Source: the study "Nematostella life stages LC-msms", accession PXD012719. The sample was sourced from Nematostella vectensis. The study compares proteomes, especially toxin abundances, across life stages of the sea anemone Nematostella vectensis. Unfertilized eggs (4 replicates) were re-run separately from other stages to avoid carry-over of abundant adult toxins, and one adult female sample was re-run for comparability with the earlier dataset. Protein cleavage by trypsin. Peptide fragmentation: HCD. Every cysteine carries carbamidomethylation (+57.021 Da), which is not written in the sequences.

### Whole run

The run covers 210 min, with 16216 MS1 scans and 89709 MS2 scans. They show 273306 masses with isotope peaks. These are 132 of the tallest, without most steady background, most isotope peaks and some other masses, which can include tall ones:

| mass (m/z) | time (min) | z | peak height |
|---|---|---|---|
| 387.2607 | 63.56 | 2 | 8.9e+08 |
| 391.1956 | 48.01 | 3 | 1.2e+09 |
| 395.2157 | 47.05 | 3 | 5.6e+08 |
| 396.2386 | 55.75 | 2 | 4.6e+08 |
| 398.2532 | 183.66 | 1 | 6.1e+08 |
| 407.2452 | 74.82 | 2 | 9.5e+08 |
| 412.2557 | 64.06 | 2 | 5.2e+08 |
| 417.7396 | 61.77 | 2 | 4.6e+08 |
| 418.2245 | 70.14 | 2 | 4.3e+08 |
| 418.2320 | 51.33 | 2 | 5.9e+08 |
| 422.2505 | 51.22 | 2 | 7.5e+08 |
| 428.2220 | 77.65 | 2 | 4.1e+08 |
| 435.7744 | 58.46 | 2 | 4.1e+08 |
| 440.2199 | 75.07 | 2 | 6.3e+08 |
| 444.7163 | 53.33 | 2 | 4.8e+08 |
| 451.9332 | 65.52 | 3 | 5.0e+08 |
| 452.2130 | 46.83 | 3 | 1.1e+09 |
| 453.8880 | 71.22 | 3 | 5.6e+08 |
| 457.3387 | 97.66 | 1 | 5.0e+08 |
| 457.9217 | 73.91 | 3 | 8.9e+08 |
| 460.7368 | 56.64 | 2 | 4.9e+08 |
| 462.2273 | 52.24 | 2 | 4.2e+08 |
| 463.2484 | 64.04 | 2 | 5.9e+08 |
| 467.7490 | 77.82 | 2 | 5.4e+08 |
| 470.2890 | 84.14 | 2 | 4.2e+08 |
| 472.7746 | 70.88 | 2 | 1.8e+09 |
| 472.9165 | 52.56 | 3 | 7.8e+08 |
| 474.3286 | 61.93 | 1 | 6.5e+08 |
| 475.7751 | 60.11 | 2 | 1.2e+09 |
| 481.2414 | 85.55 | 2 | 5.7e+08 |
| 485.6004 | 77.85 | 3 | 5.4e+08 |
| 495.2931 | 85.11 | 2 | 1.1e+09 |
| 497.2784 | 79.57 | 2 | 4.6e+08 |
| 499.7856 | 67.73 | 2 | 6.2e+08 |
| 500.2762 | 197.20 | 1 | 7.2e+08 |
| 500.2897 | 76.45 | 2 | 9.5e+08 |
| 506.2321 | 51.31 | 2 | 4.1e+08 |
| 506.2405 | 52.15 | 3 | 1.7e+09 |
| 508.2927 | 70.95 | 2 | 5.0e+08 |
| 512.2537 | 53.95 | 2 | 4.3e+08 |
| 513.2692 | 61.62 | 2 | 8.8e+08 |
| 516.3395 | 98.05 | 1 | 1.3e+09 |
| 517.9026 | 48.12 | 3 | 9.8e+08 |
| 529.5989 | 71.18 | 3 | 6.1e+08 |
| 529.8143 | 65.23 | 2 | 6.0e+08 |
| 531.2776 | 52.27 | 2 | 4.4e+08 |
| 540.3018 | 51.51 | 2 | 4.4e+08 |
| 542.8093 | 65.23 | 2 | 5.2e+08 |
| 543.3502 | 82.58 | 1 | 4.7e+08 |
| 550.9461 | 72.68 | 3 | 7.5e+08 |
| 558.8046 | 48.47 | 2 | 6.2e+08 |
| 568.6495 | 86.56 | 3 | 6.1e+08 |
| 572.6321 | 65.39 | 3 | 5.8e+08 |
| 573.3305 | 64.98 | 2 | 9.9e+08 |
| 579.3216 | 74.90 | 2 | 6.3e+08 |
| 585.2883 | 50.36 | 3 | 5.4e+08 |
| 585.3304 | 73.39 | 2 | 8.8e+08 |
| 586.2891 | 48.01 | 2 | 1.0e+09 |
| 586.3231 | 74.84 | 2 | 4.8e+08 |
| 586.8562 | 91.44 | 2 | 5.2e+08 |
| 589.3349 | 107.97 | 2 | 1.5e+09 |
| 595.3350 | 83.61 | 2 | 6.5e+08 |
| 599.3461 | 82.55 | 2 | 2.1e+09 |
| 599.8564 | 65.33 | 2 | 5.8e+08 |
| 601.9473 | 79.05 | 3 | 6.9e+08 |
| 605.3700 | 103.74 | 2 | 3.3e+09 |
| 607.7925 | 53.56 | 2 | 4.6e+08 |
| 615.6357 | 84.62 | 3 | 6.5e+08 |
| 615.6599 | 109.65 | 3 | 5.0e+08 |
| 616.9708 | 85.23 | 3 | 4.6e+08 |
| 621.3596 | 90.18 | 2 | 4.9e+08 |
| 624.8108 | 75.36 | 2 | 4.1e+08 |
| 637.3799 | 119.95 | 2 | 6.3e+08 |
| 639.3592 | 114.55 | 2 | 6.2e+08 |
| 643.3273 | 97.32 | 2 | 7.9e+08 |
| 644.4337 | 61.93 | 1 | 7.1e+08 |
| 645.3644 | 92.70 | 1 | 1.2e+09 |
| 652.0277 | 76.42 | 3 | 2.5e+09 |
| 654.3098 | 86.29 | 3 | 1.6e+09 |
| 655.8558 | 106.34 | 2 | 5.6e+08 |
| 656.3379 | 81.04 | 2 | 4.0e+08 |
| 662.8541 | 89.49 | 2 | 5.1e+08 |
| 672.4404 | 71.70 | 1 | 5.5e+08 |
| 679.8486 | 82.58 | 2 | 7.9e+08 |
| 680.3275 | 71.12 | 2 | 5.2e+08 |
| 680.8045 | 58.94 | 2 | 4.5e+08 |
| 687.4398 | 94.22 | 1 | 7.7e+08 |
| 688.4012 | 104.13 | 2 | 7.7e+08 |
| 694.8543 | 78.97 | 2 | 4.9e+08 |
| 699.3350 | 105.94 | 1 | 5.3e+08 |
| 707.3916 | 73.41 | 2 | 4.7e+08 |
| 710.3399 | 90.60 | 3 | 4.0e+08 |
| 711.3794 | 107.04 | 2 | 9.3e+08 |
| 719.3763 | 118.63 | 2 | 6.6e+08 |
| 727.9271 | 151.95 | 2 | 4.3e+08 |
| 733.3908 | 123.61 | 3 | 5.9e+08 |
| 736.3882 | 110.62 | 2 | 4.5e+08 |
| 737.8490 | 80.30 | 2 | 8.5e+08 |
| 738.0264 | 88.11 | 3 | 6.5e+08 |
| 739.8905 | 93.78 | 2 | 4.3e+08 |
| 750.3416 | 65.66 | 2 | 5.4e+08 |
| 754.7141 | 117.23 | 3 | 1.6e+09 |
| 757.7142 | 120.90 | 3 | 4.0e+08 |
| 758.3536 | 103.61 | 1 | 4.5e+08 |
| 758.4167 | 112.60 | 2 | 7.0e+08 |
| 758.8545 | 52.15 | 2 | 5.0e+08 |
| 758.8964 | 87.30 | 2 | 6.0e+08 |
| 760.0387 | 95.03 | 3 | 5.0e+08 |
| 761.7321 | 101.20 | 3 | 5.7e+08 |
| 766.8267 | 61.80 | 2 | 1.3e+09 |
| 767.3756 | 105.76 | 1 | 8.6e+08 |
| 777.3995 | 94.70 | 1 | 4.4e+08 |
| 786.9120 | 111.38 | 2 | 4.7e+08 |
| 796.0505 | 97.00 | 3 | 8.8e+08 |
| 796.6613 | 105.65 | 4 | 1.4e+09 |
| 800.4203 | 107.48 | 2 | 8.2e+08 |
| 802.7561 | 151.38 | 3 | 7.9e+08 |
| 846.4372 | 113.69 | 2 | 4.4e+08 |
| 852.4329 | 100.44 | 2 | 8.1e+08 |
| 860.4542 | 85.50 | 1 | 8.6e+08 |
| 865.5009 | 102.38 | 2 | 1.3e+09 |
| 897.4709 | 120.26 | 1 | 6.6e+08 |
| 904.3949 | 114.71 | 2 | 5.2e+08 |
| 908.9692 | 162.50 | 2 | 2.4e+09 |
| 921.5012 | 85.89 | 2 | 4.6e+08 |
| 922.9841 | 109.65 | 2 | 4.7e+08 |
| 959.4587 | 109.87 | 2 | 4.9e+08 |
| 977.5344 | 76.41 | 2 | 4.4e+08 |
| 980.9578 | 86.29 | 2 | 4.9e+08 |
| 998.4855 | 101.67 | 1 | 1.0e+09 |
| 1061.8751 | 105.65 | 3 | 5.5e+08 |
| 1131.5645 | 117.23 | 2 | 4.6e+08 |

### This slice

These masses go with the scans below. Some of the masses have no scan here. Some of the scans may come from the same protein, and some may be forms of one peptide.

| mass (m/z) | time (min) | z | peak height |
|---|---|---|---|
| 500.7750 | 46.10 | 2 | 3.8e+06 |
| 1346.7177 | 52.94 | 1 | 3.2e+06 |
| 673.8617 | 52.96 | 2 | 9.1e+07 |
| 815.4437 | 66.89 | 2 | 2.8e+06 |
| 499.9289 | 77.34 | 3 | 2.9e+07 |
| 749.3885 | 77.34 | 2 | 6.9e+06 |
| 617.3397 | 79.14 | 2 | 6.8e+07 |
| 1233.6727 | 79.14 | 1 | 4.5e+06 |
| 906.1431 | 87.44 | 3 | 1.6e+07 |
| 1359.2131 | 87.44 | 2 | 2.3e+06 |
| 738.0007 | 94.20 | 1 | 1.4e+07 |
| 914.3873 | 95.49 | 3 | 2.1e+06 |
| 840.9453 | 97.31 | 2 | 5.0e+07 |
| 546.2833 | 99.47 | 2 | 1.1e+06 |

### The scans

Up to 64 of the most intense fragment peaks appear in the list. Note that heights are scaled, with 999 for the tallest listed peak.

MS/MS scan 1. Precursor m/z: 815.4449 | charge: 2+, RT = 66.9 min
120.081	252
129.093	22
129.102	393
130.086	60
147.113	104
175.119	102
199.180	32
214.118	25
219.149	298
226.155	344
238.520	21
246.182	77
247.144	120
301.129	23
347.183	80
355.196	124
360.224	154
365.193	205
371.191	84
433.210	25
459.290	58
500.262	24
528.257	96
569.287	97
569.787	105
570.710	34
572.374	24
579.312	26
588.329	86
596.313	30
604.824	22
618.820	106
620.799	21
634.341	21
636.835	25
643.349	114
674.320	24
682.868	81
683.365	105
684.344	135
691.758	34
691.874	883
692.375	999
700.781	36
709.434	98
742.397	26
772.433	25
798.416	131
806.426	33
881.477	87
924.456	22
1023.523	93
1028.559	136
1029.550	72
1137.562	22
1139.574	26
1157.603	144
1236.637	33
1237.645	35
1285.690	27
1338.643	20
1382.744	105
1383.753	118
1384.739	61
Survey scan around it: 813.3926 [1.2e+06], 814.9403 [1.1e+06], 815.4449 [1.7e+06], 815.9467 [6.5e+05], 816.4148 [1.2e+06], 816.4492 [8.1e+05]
What each peak is: immonium F at 120.08; y1-H2O at 129.10; y1-NH3 at 130.09; y1 at 147.11; internal VN at 214.12; a2 at 219.15; internal PK at 226.16; y2 at 246.18; b2 at 247.14; internal PKE at 355.20; y3 at 360.22; y4 at 459.29; y5 at 572.37; y11-H2O^2+ at 634.34; y11^2+ at 643.35; y12-H2O^2+ at 682.87; y12-NH3^2+ at 683.37; y12^2+ at 691.87; y12^2+ isotope at 692.38; y6 at 709.43; precursor-NH3^2+ at 806.43; y8 at 881.48; y9 at 1028.56; y10-H2O at 1139.57; y10 at 1157.60; y11 at 1285.69; y12 at 1382.74; y12 isotope at 1383.75
ID: FVPKEFGDHLVNVK isolated at M+1
ID confidence: confident, 99%
Protein: Calponin-homology (CH) domain-containing protein (NEMVEDRAFT_v1g239614, A7RNL3)

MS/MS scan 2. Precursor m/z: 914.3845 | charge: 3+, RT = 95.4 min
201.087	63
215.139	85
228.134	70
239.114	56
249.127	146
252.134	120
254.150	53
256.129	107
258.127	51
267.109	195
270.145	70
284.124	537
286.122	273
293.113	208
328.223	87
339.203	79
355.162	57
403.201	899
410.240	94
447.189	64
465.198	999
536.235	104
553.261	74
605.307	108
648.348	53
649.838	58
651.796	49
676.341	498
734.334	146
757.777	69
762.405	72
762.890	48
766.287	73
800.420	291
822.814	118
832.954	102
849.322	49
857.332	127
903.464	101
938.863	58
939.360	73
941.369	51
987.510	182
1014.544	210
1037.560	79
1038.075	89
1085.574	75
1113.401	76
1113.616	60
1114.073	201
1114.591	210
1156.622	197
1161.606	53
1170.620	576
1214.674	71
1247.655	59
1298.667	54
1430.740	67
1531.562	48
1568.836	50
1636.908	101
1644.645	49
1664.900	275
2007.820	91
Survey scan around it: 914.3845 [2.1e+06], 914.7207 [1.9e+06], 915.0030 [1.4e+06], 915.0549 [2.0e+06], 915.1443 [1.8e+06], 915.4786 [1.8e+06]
What each peak is: b2 at 201.09; internal PTA-H2O at 252.13; internal PTA at 270.15; internal PGE at 284.12; y2-H2O at 293.11; internal APGE at 355.16; y4-H2O at 447.19; y4 at 465.20; y5 at 536.24; internal PTAPGE at 553.26; y7 at 734.33; b14-NH3^2+ at 757.78; b14^2+ at 766.29; b15^2+ at 822.81; b16-H2O^2+ at 857.33; b17-H2O^2+ at 938.86; b17-NH3^2+ at 939.36; b8 at 941.37; b14 at 1531.56; b15 at 1644.65; b18 at 2007.82
ID: AEITCHDNGDGSCNISYLPTAPGEY
ID confidence: fairly confident, 90%
Protein: Calponin-homology (CH) domain-containing protein (NEMVEDRAFT_v1g239614, A7RNL3)

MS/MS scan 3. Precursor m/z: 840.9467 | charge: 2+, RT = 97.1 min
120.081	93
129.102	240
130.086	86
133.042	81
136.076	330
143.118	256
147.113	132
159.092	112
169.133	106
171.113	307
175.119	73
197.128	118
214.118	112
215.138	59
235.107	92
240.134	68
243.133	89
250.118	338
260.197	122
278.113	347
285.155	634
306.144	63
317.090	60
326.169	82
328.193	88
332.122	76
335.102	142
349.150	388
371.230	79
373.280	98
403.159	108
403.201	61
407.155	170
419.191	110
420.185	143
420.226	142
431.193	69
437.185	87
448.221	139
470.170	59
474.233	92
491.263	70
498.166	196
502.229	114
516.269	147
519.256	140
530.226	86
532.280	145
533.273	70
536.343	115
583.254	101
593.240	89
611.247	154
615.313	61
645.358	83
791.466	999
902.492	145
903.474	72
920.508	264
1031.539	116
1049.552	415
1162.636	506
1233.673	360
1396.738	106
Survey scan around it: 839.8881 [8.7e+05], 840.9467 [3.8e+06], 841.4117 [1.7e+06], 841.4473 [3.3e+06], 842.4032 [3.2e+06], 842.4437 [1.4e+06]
What each peak is: y1-H2O at 129.10; y1-NH3 at 130.09; immonium Y at 136.08; a2 at 143.12; y1 at 147.11; b2 at 171.11; internal VN at 214.12; internal LE-CO at 215.14; internal YA at 235.11; internal LE at 243.13; internal NY-CO at 250.12; y2 at 260.20; internal NY at 278.11; b3 at 285.16; internal NYA at 349.15; y3 at 373.28; internal PGTY at 419.19; a4 at 420.23; b4-NH3 at 431.19; b4 at 448.22; a5 at 491.26; b5-NH3 at 502.23; y9-H2O^2+ at 516.27; b5 at 519.26; internal PGTYI at 532.28; y4 at 536.34; b6-NH3 at 615.31; internal PGTYIL at 645.36; y7 at 791.47; y8-H2O at 902.49; y8-NH3 at 903.47; y8 at 920.51; y9-H2O at 1031.54; y9 at 1049.55; y10 at 1162.64; y11 at 1233.67; y12 at 1396.74
ID: AVNYALEEPGTYILK
ID confidence: confident, 99%
Protein: Calponin-homology (CH) domain-containing protein (NEMVEDRAFT_v1g239614, A7RNL3)

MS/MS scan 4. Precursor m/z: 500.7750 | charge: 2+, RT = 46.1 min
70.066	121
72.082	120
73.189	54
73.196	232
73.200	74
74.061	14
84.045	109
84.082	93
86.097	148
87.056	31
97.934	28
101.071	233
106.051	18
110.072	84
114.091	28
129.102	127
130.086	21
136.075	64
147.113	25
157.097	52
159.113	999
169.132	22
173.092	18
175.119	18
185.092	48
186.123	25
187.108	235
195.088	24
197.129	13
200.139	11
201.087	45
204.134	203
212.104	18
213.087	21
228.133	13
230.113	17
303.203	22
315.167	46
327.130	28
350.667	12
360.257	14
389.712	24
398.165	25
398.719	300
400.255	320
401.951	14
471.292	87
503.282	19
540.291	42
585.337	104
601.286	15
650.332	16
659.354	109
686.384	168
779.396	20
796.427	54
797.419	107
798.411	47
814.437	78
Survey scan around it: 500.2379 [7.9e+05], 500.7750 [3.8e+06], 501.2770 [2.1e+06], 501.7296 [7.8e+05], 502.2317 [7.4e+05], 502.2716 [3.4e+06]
What each peak is: immonium P at 70.07; immonium V at 72.08; immonium T at 74.06; immonium Q-NH3 at 84.05; immonium K-NH3 at 84.08; immonium N at 87.06; immonium Q at 101.07; y1-H2O at 129.10; y1-NH3 at 130.09; y1 at 147.11; internal VG at 157.10; a2 at 159.11; internal PV-CO at 169.13; y2-H2O at 186.12; b2 at 187.11; internal PV at 197.13; internal VQ-CO at 200.14; y2 at 204.13; internal QT-H2O at 212.10; internal VQ at 228.13; internal QT at 230.11; y3 at 303.20; b3 at 315.17; y8-H2O^2+ at 398.72; y4 at 400.26; y5 at 471.29; y6 at 585.34; y7 at 686.38; y8-H2O at 796.43; b8 at 797.42; y8 at 814.44
ID: SVQTNAPVGK
ID confidence: confident, 99%
Protein: Calponin-homology (CH) domain-containing protein (NEMVEDRAFT_v1g239614, A7RNL3)

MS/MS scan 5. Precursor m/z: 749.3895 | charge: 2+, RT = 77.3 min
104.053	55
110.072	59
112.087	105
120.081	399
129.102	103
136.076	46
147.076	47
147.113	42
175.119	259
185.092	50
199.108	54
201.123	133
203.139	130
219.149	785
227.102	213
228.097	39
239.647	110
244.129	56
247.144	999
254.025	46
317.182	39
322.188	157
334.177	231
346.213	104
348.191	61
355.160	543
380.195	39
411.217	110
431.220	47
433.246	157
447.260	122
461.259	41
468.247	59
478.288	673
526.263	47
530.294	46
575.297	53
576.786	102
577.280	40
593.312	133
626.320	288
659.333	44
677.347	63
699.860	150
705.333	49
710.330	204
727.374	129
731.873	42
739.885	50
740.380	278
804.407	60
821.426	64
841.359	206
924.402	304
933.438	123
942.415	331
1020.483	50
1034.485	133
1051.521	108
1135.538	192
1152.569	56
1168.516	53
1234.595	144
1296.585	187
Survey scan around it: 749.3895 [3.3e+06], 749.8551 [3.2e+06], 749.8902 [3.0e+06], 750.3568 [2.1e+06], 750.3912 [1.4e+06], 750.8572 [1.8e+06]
What each peak is: immonium R-NH3 at 112.09; immonium F at 120.08; y1 at 175.12; internal VT at 201.12; a2 at 219.15; b2 at 247.14; y2 at 322.19; b3 at 346.21; internal FVT at 348.19; y6^2+ at 411.22; b4 at 447.26; y3-NH3 at 461.26; y3 at 478.29; y8^2+ at 526.26; b5-H2O at 530.29; y9^2+ at 576.79; y4 at 593.31; y10^2+ at 626.32; b6 at 677.35; y11^2+ at 699.86; y5-NH3 at 705.33; precursor-H2O^2+ at 740.38; y6-NH3 at 804.41; y6 at 821.43; y7-NH3 at 933.44; b9 at 1020.48; y8-NH3 at 1034.49; y8 at 1051.52; y9-NH3 at 1135.54; y9 at 1152.57
ID: VFVTTEVEDRFR
ID confidence: confident, 99%
Protein: Calponin-homology (CH) domain-containing protein (NEMVEDRAFT_v1g239614, A7RNL3)

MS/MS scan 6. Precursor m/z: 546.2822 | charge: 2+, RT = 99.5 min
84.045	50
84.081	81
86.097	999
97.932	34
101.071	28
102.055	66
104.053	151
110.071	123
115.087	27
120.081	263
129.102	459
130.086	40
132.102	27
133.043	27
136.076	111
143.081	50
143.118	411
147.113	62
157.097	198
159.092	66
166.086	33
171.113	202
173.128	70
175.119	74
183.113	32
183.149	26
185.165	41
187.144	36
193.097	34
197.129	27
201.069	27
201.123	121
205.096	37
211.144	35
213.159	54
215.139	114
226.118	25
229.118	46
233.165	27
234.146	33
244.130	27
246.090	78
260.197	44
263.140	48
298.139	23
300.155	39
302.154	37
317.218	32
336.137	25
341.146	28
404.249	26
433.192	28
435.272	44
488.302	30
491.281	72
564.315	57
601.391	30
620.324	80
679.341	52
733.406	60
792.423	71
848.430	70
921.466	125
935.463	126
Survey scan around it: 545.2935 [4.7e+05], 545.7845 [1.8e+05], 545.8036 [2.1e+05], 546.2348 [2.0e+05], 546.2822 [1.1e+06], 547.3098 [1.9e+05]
What each peak is: immonium E-H2O at 84.05; immonium K-NH3 at 84.08; immonium L/I at 86.10; immonium E at 102.06; a1 at 129.10; y1-NH3 at 130.09; internal GL-CO at 143.12; y1 at 147.11; b1 at 157.10; internal GL at 171.11; internal DL-CO at 201.12; b2-H2O at 226.12; internal DL at 229.12; b2 at 244.13; y2 at 260.20; y6-NH3^2+ at 302.15; y3 at 317.22; b3-H2O at 341.15; y4 at 404.25; y5 at 491.28; y6 at 620.32; y7 at 733.41; y8 at 848.43; y9 at 935.46
ID: (carb)-LSDLESSGLK
ID confidence: fairly confident, 90%
Protein: Calponin-homology (CH) domain-containing protein (NEMVEDRAFT_v1g239614, A7RNL3)

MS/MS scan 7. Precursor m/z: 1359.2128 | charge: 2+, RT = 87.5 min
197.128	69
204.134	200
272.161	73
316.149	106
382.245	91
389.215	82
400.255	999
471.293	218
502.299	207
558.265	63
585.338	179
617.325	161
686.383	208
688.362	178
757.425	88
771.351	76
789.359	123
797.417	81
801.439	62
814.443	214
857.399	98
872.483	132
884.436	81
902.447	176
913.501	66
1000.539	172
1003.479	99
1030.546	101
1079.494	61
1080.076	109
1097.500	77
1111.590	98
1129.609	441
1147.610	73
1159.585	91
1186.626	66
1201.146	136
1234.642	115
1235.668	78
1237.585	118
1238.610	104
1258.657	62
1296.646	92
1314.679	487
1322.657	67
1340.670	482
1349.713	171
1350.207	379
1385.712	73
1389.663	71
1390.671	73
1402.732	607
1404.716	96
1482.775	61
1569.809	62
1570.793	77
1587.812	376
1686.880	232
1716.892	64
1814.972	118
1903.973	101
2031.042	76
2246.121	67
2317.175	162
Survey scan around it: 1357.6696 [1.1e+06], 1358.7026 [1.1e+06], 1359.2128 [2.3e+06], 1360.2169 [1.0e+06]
What each peak is: internal PV at 197.13; y2 at 204.13; b3 at 316.15; y4-H2O at 382.25; y4 at 400.26; y5 at 471.29; y6 at 585.34; y7 at 686.38; b8-H2O at 771.35; b8 at 789.36; y8-NH3 at 797.42; y8 at 814.44; b9-H2O at 884.44; b9 at 902.45; y9 at 913.50; y10 at 1000.54; b10 at 1030.55; y22^2+ at 1080.08; b11-H2O at 1111.59; b11 at 1129.61; y11 at 1147.61; b12 at 1186.63; y24^2+ at 1201.15; y12 at 1234.64; y25^2+ at 1258.66; b13 at 1314.68; precursor-H2O^2+ at 1349.71; precursor-NH3^2+ at 1350.21; y14-NH3 at 1385.71; y14 at 1402.73; b15 at 1482.78; b16 at 1569.81; y16-NH3 at 1570.79; y16 at 1587.81; y17 at 1686.88; b17 at 1716.89; y18 at 1814.97; b20 at 2031.04; b22 at 2246.12; b23 at 2317.18
ID: LSDLESSGLKVGQPASFSVQTNAPVGK isolated at M+1
ID confidence: confident, 99%
Protein: Calponin-homology (CH) domain-containing protein (NEMVEDRAFT_v1g239614, A7RNL3)

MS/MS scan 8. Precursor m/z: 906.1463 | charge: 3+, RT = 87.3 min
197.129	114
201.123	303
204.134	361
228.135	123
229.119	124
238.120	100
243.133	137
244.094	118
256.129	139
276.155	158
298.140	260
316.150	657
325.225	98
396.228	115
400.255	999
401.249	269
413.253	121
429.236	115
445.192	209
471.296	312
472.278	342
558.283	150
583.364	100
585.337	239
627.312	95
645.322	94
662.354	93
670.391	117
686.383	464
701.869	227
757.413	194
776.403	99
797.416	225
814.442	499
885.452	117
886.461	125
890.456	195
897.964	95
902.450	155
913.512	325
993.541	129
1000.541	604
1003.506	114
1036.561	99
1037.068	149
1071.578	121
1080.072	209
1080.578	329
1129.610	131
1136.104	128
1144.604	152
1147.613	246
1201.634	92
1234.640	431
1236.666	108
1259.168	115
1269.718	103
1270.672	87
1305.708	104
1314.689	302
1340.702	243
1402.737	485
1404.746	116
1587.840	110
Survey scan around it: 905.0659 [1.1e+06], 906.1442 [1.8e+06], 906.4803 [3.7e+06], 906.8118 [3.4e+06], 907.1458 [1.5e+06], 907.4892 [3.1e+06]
Relative to scan 4, this peptide measures about 1715.88 Da heavier. The peaks in common include scan 4's y2, y4, y5, y6, y7 and y8.
What each peak is: internal PV at 197.13; b2 at 201.12; y2 at 204.13; internal VQ at 228.14; internal DL at 229.12; internal PAS-H2O at 238.12; internal LE at 243.13; internal PAS at 256.13; b3-H2O at 298.14; b3 at 316.15; y4 at 400.26; internal KVGQ at 413.25; b4 at 429.24; internal SDLE at 445.19; y5 at 471.30; b5 at 558.28; y6 at 585.34; y7 at 686.38; y14^2+ at 701.87; b16-H2O^2+ at 776.40; y8-NH3 at 797.42; y8 at 814.44; b9 at 902.45; y9 at 913.51; y10 at 1000.54; y21^2+ at 1036.56; y21^2+ isotope at 1037.07; y22-NH3^2+ at 1071.58; y22^2+ at 1080.07; y22^2+ isotope at 1080.58; b11 at 1129.61; y23^2+ at 1144.60; y11 at 1147.61; y12 at 1234.64; b13 at 1314.69; y14 at 1402.74
ID: LSDLESSGLKVGQPASFSVQTNAPVGK
ID confidence: confident, 99%
Protein: Calponin-homology (CH) domain-containing protein (NEMVEDRAFT_v1g239614, A7RNL3)

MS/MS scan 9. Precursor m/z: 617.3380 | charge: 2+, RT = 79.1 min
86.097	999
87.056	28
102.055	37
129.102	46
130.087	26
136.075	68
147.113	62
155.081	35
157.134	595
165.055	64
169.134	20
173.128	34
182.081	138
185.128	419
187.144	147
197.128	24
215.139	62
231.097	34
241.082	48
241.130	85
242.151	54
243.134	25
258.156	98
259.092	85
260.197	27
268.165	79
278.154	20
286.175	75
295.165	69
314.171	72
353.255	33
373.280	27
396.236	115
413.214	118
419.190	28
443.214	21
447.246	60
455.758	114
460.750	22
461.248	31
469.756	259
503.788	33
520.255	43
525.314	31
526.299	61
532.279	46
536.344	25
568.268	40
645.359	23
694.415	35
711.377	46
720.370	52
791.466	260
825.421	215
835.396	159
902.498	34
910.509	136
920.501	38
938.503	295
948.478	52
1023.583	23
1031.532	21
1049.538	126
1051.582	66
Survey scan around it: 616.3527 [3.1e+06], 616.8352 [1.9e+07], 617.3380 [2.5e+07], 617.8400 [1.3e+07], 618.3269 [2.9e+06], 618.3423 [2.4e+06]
Against scan 3, the neutral mass is about 447.22 Da lighter. Shared peaks include that scan's y1, y2, y3, y4, y7 and y8.
What each peak is: immonium L/I at 86.10; immonium E at 102.06; y1-H2O at 129.10; y1-NH3 at 130.09; immonium Y at 136.08; y1 at 147.11; internal PG at 155.08; a2 at 157.13; b2 at 185.13; internal LE-CO at 215.14; internal EE-CO at 231.10; internal EE-H2O at 241.08; internal LE at 243.13; internal EE at 259.09; y2 at 260.20; a3 at 286.18; b3 at 314.17; y3 at 373.28; y7^2+ at 396.24; internal PGTY at 419.19; b4 at 443.21; internal PGTYI at 532.28; y4 at 536.34; internal PGTYIL at 645.36; y6 at 694.42; y7 at 791.47; y8-H2O at 902.50; y8 at 920.50; y9-H2O at 1031.53
ID: ALEEPGTYILK
ID confidence: confident, 99%
Protein: Calponin-homology (CH) domain-containing protein (NEMVEDRAFT_v1g239614, A7RNL3)

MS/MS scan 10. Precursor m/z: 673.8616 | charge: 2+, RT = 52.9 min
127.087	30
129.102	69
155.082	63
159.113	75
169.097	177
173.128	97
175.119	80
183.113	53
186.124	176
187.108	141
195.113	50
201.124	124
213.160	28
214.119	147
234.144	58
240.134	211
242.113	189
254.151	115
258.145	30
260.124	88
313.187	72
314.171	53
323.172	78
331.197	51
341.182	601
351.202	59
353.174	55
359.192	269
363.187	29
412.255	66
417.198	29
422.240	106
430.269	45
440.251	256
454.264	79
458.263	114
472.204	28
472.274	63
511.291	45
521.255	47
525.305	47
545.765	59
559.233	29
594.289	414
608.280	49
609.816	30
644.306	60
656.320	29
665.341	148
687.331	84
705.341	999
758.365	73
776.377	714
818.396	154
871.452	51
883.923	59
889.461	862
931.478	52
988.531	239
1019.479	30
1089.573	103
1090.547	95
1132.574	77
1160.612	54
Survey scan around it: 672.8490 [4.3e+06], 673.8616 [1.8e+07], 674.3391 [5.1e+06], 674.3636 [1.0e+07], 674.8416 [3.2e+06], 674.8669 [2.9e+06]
What each peak is: y1-H2O at 129.10; a2 at 159.11; b2-H2O at 169.10; internal TV-CO at 173.13; internal TV-H2O at 183.11; b2 at 187.11; internal TV at 201.12; internal VI at 213.16; y2 at 234.14; b3-H2O at 240.13; internal PSG at 242.11; b3 at 258.15; internal SAT at 260.12; a4 at 331.20; b4-H2O at 341.18; y7^2+ at 353.17; b4 at 359.19; y3 at 363.19; b5-H2O at 440.25; b5 at 458.26; internal PSGTE at 472.20; y5 at 521.26; internal PSGTES at 559.23; precursor-NH3^2+ at 665.34; y7-H2O at 687.33; y7 at 705.34; y8-H2O at 758.37; y8 at 776.38; y9-H2O at 871.45; y9 at 889.46; y10 at 988.53; y11 at 1089.57; y12 at 1160.61
ID: VSATVIAPSGTESK
ID confidence: confident, 99%
Protein: Calponin-homology (CH) domain-containing protein (NEMVEDRAFT_v1g239614, A7RNL3)

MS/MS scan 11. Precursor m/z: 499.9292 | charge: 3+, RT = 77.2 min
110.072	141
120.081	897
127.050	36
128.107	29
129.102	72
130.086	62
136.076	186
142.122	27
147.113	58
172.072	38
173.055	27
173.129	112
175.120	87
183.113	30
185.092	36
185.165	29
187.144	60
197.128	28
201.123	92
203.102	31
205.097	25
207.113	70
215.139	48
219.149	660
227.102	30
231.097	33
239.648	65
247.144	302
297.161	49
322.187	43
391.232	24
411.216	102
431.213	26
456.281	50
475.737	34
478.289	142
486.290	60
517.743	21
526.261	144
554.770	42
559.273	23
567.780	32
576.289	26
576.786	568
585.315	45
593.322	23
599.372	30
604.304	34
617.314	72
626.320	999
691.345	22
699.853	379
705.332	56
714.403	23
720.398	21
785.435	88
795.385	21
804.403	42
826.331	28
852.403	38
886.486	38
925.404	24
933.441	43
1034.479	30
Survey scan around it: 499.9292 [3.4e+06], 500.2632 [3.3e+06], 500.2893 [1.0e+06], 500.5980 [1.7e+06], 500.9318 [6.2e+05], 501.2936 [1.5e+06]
Same neutral mass as scan 5, in a different charge state and at about the same time. The peaks in common include scan 5's y1, y2, y3, y6^2+, y8^2+, y9^2+, y10^2+ and y11^2+.
What each peak is: immonium F at 120.08; internal VT-CO at 173.13; y1 at 175.12; internal VT-H2O at 183.11; internal TT-H2O at 185.09; internal VT at 201.12; internal TT at 203.10; a2 at 219.15; internal TE at 231.10; y3^2+ at 239.65; b2 at 247.14; y4^2+ at 297.16; y2 at 322.19; y6^2+ at 411.22; internal VTTE at 431.21; y7^2+ at 475.74; y3 at 478.29; y8-NH3^2+ at 517.74; y8^2+ at 526.26; y9-H2O^2+ at 567.78; y4-NH3 at 576.29; y9^2+ at 576.79; y10-H2O^2+ at 617.31; y10^2+ at 626.32; y11-NH3^2+ at 691.35; y11^2+ at 699.85; y5-NH3 at 705.33; y6-NH3 at 804.40; y7-NH3 at 933.44
ID: VFVTTEVEDRFR
ID confidence: confident, 99%
Protein: Calponin-homology (CH) domain-containing protein (NEMVEDRAFT_v1g239614, A7RNL3)
Apparently also in the isolation window: LTADLPELK [z=2] - y1 at 147.11; b2 at 215.14; y4 at 486.29; y5 at 599.37; y6 at 714.40; y7 at 785.44; y8 at 886.49

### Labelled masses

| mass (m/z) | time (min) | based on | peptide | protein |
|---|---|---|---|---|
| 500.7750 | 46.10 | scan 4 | SVQTNAPVGK | Calponin-homology (CH) domain-containing protein (A7RNL3) |
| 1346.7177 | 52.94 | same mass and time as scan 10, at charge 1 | VSATVIAPSGTESK | Calponin-homology (CH) domain-containing protein (A7RNL3) |
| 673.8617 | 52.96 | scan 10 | VSATVIAPSGTESK | Calponin-homology (CH) domain-containing protein (A7RNL3) |
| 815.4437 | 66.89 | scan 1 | FVPKEFGDHLVNVK isolated at M+1 | Calponin-homology (CH) domain-containing protein (A7RNL3) |
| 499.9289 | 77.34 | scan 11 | VFVTTEVEDRFR | Calponin-homology (CH) domain-containing protein (A7RNL3) |
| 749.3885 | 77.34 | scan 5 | VFVTTEVEDRFR | Calponin-homology (CH) domain-containing protein (A7RNL3) |
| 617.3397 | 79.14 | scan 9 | ALEEPGTYILK | Calponin-homology (CH) domain-containing protein (A7RNL3) |
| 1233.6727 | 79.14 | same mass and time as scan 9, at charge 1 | ALEEPGTYILK | Calponin-homology (CH) domain-containing protein (A7RNL3) |
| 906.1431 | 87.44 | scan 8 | LSDLESSGLKVGQPASFSVQTNAPVGK | Calponin-homology (CH) domain-containing protein (A7RNL3) |
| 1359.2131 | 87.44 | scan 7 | LSDLESSGLKVGQPASFSVQTNAPVGK isolated at M+1 | Calponin-homology (CH) domain-containing protein (A7RNL3) |
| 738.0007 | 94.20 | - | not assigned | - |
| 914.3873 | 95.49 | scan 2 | AEITCHDNGDGSCNISYLPTAPGEY | Calponin-homology (CH) domain-containing protein (A7RNL3) |
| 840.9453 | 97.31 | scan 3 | AVNYALEEPGTYILK | Calponin-homology (CH) domain-containing protein (A7RNL3) |
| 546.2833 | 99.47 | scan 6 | (carb)-LSDLESSGLK | Calponin-homology (CH) domain-containing protein (A7RNL3) |

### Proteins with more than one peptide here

- Scans 1, 2, 3, 4, 5, 6, 7, 8, 9, 10 and 11: 9 peptides of Calponin-homology (CH) domain-containing protein (NEMVEDRAFT_v1g239614, A7RNL3). These scans cover residues 3030-3054, 3072-3083, 3087-3127, 3142-3155 and 3336-3350 of its 3367 residues.